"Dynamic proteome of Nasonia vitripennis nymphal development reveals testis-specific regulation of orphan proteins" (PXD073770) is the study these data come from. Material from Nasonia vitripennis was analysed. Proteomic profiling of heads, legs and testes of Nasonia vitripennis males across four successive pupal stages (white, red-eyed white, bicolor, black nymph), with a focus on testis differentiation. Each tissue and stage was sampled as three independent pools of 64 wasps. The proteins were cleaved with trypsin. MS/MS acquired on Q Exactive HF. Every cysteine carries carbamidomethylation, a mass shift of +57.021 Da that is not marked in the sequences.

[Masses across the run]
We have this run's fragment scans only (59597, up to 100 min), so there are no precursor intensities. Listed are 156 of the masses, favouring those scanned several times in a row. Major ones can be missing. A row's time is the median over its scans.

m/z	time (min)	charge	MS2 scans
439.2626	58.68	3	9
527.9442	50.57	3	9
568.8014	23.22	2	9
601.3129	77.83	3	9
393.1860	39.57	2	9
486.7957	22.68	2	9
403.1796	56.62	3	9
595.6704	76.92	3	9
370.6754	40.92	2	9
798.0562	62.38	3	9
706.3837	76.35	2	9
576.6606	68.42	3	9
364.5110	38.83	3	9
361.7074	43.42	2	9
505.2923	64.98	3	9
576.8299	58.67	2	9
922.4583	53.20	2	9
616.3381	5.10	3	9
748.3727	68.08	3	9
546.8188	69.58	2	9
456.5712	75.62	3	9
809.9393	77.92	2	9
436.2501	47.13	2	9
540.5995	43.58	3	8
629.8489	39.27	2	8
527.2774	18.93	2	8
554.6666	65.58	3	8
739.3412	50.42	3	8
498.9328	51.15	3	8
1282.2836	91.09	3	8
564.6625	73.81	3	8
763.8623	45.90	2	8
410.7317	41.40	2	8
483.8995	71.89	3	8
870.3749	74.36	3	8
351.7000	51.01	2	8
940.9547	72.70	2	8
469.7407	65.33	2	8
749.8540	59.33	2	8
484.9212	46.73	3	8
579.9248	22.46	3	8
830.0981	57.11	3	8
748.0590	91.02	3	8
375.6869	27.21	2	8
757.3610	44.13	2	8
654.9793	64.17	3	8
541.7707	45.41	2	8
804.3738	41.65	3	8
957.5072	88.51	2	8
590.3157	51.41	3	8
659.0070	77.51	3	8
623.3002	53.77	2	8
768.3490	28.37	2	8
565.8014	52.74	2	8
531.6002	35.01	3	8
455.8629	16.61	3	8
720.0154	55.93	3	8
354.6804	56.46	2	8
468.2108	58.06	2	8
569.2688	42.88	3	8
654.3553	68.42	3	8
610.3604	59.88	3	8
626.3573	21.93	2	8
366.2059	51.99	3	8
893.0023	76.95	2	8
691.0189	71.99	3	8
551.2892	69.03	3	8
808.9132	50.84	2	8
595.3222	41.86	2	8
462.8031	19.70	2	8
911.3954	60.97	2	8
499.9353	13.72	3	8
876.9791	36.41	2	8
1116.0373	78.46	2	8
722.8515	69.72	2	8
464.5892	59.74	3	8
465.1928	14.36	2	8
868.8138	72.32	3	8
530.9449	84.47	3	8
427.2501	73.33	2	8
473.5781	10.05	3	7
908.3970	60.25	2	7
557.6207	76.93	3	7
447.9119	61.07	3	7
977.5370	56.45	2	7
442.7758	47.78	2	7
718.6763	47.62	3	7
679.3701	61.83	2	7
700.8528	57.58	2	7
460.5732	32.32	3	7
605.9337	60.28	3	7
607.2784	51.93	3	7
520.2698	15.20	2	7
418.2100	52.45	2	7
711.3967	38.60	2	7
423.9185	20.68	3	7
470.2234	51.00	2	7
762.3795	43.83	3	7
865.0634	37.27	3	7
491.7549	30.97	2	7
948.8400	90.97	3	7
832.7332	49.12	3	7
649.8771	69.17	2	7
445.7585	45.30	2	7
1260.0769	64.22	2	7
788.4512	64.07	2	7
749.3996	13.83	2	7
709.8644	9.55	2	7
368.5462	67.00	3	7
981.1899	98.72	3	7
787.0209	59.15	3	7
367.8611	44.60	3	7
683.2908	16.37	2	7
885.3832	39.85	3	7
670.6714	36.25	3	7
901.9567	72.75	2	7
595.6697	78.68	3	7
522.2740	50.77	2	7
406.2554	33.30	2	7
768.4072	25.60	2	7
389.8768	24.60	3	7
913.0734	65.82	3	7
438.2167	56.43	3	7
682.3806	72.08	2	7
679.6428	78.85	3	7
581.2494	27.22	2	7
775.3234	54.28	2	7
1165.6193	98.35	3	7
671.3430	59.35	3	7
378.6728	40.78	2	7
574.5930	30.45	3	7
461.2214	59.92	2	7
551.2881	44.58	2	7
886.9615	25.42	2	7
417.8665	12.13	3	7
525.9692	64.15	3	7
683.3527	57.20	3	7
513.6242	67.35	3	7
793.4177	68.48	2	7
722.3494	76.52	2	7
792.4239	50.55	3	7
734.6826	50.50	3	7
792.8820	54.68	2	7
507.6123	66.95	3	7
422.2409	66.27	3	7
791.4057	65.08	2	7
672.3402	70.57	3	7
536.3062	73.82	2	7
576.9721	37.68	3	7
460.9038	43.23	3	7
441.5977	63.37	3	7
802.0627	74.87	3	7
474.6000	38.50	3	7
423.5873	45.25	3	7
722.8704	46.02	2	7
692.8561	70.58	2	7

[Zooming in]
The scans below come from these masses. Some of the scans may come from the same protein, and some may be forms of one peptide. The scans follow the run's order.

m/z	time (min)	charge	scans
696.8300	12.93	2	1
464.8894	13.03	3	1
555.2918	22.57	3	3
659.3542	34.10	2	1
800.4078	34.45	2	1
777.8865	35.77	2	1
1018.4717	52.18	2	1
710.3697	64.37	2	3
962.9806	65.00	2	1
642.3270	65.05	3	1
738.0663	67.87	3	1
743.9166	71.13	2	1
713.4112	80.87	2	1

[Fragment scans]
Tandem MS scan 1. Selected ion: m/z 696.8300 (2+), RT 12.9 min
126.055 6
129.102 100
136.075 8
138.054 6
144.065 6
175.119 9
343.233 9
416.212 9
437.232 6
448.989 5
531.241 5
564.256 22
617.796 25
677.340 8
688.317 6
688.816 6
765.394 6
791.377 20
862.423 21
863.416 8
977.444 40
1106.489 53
Best hit: SAKEDANICTQR, 0.99
From: Carboxylic ester hydrolase (A0A7M7G1V6)
Labelled peaks:
y1+: 175.119
b4+: 416.212
b5+: 531.241
y4+: 564.256
y10++: 617.796
y5+: 677.340
p-NH3++: 688.317
p-NH3++ iso1: 688.816
y6+: 791.377
y7+: 862.423
y8+: 977.444
y9+: 1106.489

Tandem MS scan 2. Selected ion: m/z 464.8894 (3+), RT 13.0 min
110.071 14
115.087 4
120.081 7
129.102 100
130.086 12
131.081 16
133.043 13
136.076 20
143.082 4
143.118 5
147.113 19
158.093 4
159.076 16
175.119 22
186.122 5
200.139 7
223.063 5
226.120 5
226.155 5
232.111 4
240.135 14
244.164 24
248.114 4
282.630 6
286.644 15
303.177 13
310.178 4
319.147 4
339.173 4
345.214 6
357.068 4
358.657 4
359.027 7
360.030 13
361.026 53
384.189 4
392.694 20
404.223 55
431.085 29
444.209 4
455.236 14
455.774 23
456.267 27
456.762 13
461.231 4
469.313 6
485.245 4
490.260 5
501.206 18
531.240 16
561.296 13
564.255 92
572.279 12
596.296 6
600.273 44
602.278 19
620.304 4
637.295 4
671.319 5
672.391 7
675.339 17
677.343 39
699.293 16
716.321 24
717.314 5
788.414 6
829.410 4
Same neutral mass as scan 1, in a different charge state and at about the same time. The peaks in common include that scan's b5+, y1+, y4+ and y5+.
Best hit: SAKEDANICTQR, 0.99
From: Carboxylic ester hydrolase (A0A7M7G1V6)
Labelled peaks:
a2+: 131.081
C(cam) immonium: 133.043
y1-NH3+: 158.093
b2+: 159.076
y1+: 175.119
y4++: 282.630
y2+: 303.177
y5++: 339.173
y3+: 404.223
AKED internal: 444.209
b5+: 531.240
y4+: 564.255
b6+: 602.278
y5+: 677.343
b7-NH3+: 699.293
b7+: 716.321
b8+: 829.410

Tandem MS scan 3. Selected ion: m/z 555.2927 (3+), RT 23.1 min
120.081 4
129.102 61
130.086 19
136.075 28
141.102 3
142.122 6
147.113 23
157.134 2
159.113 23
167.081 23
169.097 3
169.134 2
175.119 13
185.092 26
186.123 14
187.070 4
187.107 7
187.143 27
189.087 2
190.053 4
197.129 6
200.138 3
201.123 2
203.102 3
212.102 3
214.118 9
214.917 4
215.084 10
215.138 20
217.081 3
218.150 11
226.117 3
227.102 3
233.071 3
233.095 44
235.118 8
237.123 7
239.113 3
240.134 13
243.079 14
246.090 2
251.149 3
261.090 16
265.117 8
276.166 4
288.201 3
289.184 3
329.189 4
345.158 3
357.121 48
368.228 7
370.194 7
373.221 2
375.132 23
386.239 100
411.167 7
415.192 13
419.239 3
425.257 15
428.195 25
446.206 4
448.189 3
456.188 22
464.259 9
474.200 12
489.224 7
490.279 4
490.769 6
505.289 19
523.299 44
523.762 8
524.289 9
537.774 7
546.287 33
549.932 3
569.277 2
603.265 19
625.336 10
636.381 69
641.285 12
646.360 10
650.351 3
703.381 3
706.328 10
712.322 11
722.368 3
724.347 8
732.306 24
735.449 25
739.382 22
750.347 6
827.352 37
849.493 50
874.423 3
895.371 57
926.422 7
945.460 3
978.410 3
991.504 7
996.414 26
Best hit: no peptide assigned
Several fragments fit a peptide of similar m/z: REEPEADVNAEHLR (3+), giving y1+ 175.119, y2+ 288.201, b3+ 415.192, b5+ 641.285, b6+ 712.322, y6+ 739.382, b7+ 827.352, b8+ 926.422

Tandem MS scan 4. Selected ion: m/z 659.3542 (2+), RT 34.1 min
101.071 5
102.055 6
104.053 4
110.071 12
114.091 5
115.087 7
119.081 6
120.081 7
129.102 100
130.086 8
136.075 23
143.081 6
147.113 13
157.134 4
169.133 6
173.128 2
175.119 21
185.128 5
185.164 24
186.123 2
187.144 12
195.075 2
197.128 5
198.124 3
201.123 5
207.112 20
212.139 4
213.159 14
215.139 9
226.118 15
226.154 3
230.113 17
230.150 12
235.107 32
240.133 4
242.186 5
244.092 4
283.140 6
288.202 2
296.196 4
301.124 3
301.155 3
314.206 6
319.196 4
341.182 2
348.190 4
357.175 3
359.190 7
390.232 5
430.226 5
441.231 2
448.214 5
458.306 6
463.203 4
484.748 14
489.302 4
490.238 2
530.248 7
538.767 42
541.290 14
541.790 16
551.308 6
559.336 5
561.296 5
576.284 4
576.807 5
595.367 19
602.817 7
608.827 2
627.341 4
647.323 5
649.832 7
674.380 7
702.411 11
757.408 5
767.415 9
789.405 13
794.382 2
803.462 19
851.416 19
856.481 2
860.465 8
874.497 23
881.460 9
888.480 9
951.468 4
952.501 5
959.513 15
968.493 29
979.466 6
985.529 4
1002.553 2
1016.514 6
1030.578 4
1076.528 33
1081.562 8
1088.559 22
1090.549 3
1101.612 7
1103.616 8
Best hit: TKEAVDIIGTDR, 0.90
From: Carboxylic ester hydrolase (A0A7M7G1V6)
Labelled peaks:
E immonium: 102.055
y1+: 175.119
b2-H2O+: 212.139
b2+: 230.150
b3-H2O+: 341.182
b3+: 359.190
b4+: 430.226
y4+: 448.214
y5+: 561.296
y11++: 608.827
y6+: 674.380
b7+: 757.408
y7+: 789.405
y8+: 888.480
y9+: 959.513
y10+: 1088.559
Further peaks fit a co-eluting peptide: LVTQATGGVVATAK (2+), giving y1+ 147.113, b2+ 213.159, b3+ 314.206, y3+ 319.196, y4+ 390.232, y5+ 489.302, y8+ 702.411, y9+ 803.462, y10+ 874.497, y11+ 1002.553

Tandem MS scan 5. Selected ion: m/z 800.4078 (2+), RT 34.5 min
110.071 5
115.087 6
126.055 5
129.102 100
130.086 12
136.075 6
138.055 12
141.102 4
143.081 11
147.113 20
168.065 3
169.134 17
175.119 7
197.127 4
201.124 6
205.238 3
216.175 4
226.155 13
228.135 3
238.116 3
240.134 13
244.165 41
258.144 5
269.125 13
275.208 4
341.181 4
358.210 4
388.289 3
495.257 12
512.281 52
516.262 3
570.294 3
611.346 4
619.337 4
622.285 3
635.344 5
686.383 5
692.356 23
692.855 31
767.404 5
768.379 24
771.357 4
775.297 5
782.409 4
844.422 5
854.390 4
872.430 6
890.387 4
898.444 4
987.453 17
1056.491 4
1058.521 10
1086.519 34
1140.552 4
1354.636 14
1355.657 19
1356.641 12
Best hit: unidentified

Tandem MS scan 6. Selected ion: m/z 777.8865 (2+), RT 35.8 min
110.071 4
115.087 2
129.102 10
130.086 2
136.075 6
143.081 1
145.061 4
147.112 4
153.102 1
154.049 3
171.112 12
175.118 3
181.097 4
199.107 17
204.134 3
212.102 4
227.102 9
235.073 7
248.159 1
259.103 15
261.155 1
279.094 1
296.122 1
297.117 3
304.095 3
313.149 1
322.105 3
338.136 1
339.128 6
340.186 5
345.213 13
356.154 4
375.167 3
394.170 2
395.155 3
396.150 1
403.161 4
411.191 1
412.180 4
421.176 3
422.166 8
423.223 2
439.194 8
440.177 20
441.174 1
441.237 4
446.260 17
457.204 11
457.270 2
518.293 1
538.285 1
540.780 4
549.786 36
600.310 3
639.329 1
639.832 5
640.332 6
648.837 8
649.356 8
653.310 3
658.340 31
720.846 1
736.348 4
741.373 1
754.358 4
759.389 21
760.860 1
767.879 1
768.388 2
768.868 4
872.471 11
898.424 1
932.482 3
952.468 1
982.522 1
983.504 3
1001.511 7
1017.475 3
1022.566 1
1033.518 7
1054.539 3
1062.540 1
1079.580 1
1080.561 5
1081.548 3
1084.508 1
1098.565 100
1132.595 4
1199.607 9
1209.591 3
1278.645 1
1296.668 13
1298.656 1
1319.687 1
Best hit: SGNPTPEITPDTPTK, 0.99
From: Carboxylic ester hydrolase (A0A7M7G1V6)
Labelled peaks:
y1-H2O+: 129.102
y1-NH3+: 130.086
b2+: 145.061
y1+: 147.112
PT-CO internal: 171.112
PT-H2O internal: 181.097
PT internal: 199.107
NP internal: 212.102
PE internal: 227.102
y2+: 248.159
b3+: 259.103
NPT internal: 313.149
b4-NH3+: 339.128
PEI internal: 340.186
y3+: 345.213
b4+: 356.154
b5-H2O+: 439.194
b5-NH3+: 440.177
TPEI internal: 441.237
y4+: 446.260
b5+: 457.204
PTPEI internal: 538.285
y10-H2O++: 540.780
y10++: 549.786
y11++: 600.310
PTPEIT internal: 639.329
y12-H2O++: 639.832
y6-H2O+: 640.332
y12++: 648.837
PEITPD internal: 653.310
y6+: 658.340
y7-H2O+: 741.373
y7+: 759.389
y8+: 872.471
y9-H2O+: 983.504
y9+: 1001.511
y10-H2O+: 1080.561
y10-NH3+: 1081.548
y10+: 1098.565
y11+: 1199.607
y12-H2O+: 1278.645
y12+: 1296.668

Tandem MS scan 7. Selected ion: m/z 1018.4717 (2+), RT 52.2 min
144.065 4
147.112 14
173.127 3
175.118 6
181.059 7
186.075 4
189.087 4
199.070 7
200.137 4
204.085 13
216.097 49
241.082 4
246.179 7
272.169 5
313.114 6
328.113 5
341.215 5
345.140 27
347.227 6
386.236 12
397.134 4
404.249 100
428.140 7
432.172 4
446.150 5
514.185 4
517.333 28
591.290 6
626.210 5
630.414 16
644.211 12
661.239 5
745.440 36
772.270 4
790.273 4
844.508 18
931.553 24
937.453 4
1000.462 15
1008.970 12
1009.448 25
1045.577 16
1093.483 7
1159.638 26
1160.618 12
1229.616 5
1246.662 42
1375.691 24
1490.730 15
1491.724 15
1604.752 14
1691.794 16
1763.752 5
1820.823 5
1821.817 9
Best hit: SQESNDESNNSVDLIGTVK, 0.99
From: Peptidase M13 N-terminal domain-containing protein (A0A7M7HE42)
Labelled peaks:
y1+: 147.112
b2-NH3+: 199.070
b2+: 216.097
y2+: 246.179
b3-NH3+: 328.113
b3+: 345.140
y3+: 347.227
y4-H2O+: 386.236
y4+: 404.249
b4+: 432.172
ESND internal: 446.150
y5+: 517.333
y6+: 630.414
b6-NH3+: 644.211
b6+: 661.239
y7+: 745.440
b7-H2O+: 772.270
b7+: 790.273
y8+: 844.508
y9+: 931.553
p-H2O++: 1009.448
y10+: 1045.577
y11+: 1159.638
y12-NH3+: 1229.616
y12+: 1246.662
y13+: 1375.691
y14+: 1490.730
y14+ iso1: 1491.724
y15+: 1604.752
y16+: 1691.794
y17+: 1820.823
y17+ iso1: 1821.817

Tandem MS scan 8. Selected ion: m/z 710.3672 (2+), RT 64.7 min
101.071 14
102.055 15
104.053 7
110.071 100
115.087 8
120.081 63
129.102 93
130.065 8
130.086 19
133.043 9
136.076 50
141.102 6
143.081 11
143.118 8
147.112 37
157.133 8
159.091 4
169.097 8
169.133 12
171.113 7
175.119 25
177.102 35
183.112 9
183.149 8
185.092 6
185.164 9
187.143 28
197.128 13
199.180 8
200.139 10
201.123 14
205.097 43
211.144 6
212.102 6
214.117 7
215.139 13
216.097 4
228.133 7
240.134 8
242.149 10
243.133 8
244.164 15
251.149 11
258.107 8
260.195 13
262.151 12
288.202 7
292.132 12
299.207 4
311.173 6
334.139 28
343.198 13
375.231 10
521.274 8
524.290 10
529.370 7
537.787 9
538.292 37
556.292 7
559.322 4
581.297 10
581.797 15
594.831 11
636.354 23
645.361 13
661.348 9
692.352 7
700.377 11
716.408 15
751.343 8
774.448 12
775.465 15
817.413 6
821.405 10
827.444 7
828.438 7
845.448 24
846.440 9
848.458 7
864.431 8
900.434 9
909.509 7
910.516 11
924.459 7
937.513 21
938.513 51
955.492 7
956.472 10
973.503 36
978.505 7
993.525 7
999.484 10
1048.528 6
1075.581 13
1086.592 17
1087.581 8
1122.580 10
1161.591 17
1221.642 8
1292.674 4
Best hit: GFEIQENNLLSR, 0.99
From: Peptidase M13 N-terminal domain-containing protein (A0A7M7HE42)
Labelled peaks:
Q immonium: 101.071
E immonium: 102.055
F immonium: 120.081
y1+: 175.119
a2+: 177.102
b2+: 205.097
y2+: 262.151
b3+: 334.139
y3+: 375.231
y6+: 716.408
y7-H2O+: 827.444
y7+: 845.448
y8-H2O+: 955.492
y8-NH3+: 956.472
y8+: 973.503
y9+: 1086.592

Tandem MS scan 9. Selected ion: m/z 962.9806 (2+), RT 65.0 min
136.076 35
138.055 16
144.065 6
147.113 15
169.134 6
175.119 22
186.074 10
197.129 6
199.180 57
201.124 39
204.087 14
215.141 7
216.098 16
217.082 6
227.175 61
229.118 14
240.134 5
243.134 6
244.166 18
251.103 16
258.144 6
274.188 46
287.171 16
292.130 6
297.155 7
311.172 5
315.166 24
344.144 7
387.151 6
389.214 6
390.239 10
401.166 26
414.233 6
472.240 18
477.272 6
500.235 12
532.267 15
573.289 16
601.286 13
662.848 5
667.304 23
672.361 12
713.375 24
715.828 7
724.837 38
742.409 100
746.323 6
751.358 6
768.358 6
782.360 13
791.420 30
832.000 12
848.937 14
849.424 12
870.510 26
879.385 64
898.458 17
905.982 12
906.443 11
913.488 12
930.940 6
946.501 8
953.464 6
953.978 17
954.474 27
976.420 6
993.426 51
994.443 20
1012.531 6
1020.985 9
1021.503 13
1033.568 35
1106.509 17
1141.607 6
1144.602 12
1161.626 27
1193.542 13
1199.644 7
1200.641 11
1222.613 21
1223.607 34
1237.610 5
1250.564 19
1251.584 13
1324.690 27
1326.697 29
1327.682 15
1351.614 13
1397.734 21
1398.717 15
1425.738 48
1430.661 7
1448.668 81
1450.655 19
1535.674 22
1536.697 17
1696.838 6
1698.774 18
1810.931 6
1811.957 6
Best hit: DIDGVTYQYKPIRDEL, 0.90
From: Carboxylic ester hydrolase (A0A7M7G1V6)
Labelled peaks:
Y immonium: 136.076
a2+: 201.124
b2+: 229.118
GVT-H2O internal: 240.134
y2-H2O+: 243.134
GVT internal: 258.144
b3+: 344.144
b4+: 401.166
a5+: 472.240
b5+: 500.235
y4+: 532.267
a6+: 573.289
b6+: 601.286
y10++: 662.848
y11++: 713.375
y6+: 742.409
y13++: 791.420
y14++: 848.937
y7+: 870.510
p-H2O++: 953.978
p-NH3++: 954.474
y8+: 1033.568
y9-NH3+: 1144.602
y9+: 1161.626
y10+: 1324.690
y11+: 1425.738
Further peaks fit a co-eluting peptide: LIYSPTGSINPDYDDVR (2+), giving y1+ 175.119, b2+ 227.175, y2+ 274.188, y3+ 389.214, b3+ 390.239, b4+ 477.272, y5+ 667.304, y7+ 879.385, y8+ 993.426, y9+ 1106.509, y10+ 1193.542, y11+ 1250.564, y12+ 1351.614, y13+ 1448.668

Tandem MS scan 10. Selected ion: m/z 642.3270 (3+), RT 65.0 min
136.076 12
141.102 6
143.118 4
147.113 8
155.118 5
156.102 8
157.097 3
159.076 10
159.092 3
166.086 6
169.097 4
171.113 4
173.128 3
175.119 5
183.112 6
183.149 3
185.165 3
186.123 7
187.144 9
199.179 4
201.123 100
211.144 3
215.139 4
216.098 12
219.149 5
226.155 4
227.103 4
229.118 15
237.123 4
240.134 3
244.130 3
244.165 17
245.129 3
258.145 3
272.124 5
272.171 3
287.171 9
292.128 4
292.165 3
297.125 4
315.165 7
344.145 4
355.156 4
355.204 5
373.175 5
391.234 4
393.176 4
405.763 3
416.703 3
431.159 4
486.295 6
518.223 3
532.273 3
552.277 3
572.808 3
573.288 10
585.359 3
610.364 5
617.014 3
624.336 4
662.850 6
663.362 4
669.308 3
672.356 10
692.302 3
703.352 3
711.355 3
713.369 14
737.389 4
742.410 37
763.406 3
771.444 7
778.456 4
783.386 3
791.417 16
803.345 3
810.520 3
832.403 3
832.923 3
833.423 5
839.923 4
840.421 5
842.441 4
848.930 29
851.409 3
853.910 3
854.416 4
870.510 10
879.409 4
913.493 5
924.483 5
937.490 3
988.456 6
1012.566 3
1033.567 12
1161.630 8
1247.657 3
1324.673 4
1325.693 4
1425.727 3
Same neutral mass as scan 9, at another charge and at about the same time. Shared peaks include that scan's y8+, y9+, y10+, y10++, y11+, y11++, y13++ and y14++.
Best hit: DIDGVTYQYKPIRDEL, 0.99
From: Carboxylic ester hydrolase (A0A7M7G1V6)
Labelled peaks:
Y immonium: 136.076
GV internal: 157.097
PI-CO internal: 183.149
a2+: 201.123
PI internal: 211.144
KP internal: 226.155
b2+: 229.118
GVT-H2O internal: 240.134
GVT internal: 258.145
DGV internal: 272.124
YQ internal: 292.128
YK internal: 292.165
b3+: 344.145
DGVT internal: 373.175
TYQ internal: 393.176
y4+: 532.273
y9-NH3++: 572.808
y10++: 662.850
y11++: 713.369
y6+: 742.410
y13++: 791.417
b14++: 832.923
b14++ iso1: 833.423
y14-H2O++: 839.923
y14-NH3++: 840.421
y14++: 848.930
y7+: 870.510
y8+: 1033.567
y9+: 1161.630
y10+: 1324.673
y11+: 1425.727

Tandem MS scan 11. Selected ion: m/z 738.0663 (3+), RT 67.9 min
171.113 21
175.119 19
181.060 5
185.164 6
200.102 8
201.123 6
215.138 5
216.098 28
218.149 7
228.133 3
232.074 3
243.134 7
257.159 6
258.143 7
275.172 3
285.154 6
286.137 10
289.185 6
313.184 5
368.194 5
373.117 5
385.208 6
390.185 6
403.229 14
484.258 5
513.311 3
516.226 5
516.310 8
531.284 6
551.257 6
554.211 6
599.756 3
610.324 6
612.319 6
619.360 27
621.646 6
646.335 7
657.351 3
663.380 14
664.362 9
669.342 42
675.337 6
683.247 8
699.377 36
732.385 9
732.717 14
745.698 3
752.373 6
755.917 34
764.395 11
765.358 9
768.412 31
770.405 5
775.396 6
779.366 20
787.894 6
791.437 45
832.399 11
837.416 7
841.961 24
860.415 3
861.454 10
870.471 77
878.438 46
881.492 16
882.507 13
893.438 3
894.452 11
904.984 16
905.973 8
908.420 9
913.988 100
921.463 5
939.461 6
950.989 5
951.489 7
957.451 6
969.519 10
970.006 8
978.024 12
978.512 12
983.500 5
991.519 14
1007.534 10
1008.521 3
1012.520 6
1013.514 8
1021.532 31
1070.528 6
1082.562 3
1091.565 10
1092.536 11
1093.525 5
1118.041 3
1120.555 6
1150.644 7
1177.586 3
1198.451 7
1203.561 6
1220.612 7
Best hit: GISQSGTALCPWALTRPGLAR, 0.90
From: Carboxylic ester hydrolase (A0A7M7G1V6)
Labelled peaks:
b2+: 171.113
y1+: 175.119
IS internal: 201.123
LT internal: 215.138
SQ internal: 216.098
y5++: 257.159
b3+: 258.143
b4-H2O+: 368.194
y5+: 513.311
y11++: 619.360
y12++: 699.377
p-NH3+++: 732.385
p-NH3+++ iso1: 732.717
y13++: 755.917
y14++: 791.437
y15++: 841.961
y16++: 870.471
y17-H2O++: 904.984
y17++: 913.988
b10-H2O+: 957.451
y18++: 978.024
y19-H2O++: 1012.520
y19++: 1021.532
Further peaks fit a co-eluting peptide: LGEHNIDVLEGNEQFINAAK (3+), giving y2+ 218.149, y3+ 289.185, y4+ 403.229, y5+ 516.310, b5+ 551.257, y6+ 663.380, b7+ 779.366, b8+ 878.438, b9+ 991.519, b10+ 1120.555, b11+ 1177.586

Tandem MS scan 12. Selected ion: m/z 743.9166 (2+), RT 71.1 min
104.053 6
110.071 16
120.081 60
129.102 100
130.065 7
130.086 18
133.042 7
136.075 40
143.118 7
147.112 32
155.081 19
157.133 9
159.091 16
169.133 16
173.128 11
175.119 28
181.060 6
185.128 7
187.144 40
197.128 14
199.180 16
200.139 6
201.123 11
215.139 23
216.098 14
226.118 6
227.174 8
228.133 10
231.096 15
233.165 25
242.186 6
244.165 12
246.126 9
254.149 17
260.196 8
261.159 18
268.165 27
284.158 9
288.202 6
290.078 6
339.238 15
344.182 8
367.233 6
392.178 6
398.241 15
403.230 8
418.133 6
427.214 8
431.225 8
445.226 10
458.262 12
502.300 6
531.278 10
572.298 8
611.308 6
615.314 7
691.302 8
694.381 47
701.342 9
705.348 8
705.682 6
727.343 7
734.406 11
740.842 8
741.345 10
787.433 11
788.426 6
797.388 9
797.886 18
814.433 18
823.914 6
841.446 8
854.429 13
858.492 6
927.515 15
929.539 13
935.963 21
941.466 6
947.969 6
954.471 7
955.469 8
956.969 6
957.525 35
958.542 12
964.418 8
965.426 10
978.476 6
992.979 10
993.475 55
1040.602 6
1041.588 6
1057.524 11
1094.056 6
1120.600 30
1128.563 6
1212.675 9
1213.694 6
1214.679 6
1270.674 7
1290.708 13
Best hit: VPGLYGLNNGELIK, 0.99
From: Carboxylic ester hydrolase (A0A7M7G1V6)
Labelled peaks:
y1-H2O+: 129.102
y1-NH3+: 130.086
Y immonium: 136.075
y1+: 147.112
a2+: 169.133
b2+: 197.128
y2-H2O+: 242.186
b3+: 254.149
y2+: 260.196
PGL internal: 268.165
a4+: 339.238
b4+: 367.233
PGLY internal: 431.225
y13++: 694.381
y7+: 787.433
y9+: 957.525
y10+: 1120.600
y12+: 1290.708

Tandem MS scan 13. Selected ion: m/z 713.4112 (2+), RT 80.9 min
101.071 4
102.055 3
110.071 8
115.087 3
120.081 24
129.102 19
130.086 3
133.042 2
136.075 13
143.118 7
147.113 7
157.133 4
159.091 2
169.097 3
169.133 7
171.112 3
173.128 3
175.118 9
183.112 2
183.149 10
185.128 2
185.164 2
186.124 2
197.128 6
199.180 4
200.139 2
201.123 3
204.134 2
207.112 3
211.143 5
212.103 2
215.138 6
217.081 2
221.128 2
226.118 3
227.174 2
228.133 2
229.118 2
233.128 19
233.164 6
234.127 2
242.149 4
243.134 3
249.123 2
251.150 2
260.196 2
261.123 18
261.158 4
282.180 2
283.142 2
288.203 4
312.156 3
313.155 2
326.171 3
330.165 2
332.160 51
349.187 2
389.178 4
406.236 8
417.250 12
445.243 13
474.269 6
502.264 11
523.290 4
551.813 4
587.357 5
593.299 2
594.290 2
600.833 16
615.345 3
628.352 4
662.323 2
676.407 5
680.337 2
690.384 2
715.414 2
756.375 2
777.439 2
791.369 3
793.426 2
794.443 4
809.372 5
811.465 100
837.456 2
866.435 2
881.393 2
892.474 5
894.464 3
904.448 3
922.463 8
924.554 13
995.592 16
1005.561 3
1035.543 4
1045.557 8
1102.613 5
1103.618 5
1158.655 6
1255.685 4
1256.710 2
Best hit: GIPYALPPISELR, 0.99
From: Carboxylic ester hydrolase (A0A7M7G1V6)
Labelled peaks:
E immonium: 102.055
Y immonium: 136.075
a2+: 143.118
b2+: 171.112
y1+: 175.118
ALP internal: 282.180
y2+: 288.203
ISE-H2O internal: 312.156
ISE internal: 330.165
PYA internal: 332.160
y7++: 406.236
y3+: 417.250
IPYA internal: 445.243
a5+: 474.269
b5+: 502.264
a6+: 587.357
b6+: 615.345
y11++: 628.352
y7-NH3+: 794.443
y7+: 811.465
y8+: 924.554
y9+: 995.592
y10+: 1158.655
y11+: 1255.685
Further peaks fit a co-eluting peptide: ELNVHSEILPLDTPAFTLK (3+), giving y1+ 147.113, b2+ 243.134, y2+ 260.196, b5+ 593.299, b6+ 680.337, b7+ 809.372, y8+ 892.474, b8+ 922.463, y9+ 1005.561, b9+ 1035.543, y10+ 1102.613

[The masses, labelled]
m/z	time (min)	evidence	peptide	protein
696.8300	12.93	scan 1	SAKEDANICTQR	Carboxylic ester hydrolase (A0A7M7G1V6)
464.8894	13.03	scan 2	SAKEDANICTQR	Carboxylic ester hydrolase (A0A7M7G1V6)
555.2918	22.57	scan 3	unknown	-
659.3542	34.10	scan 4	TKEAVDIIGTDR	Carboxylic ester hydrolase (A0A7M7G1V6)
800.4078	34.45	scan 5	unknown	-
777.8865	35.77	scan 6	SGNPTPEITPDTPTK	Carboxylic ester hydrolase (A0A7M7G1V6)
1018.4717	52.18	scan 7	SQESNDESNNSVDLIGTVK	Peptidase M13 N-terminal domain-containing protein (A0A7M7HE42)
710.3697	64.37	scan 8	GFEIQENNLLSR	Peptidase M13 N-terminal domain-containing protein (A0A7M7HE42)
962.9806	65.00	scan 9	DIDGVTYQYKPIRDEL	Carboxylic ester hydrolase (A0A7M7G1V6)
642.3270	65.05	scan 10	DIDGVTYQYKPIRDEL	Carboxylic ester hydrolase (A0A7M7G1V6)
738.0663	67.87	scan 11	GISQSGTALCPWALTRPGLAR	Carboxylic ester hydrolase (A0A7M7G1V6)
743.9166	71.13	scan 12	VPGLYGLNNGELIK	Carboxylic ester hydrolase (A0A7M7G1V6)
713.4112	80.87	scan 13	GIPYALPPISELR	Carboxylic ester hydrolase (A0A7M7G1V6)

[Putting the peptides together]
- Scans 1, 2, 4, 6, 9, 10, 11, 12 and 13: 7 peptides of Carboxylic ester hydrolase (A0A7M7G1V6). These scans cover residues 82-94, 109-120, 267-287, 313-324, 381-394, 541-555 and 598-613 of its 613 residues.
- Scans 7 and 8: 2 peptides of Peptidase M13 N-terminal domain-containing protein (A0A7M7HE42). These scans cover residues 295-313 and 696-707 of its 708 residues.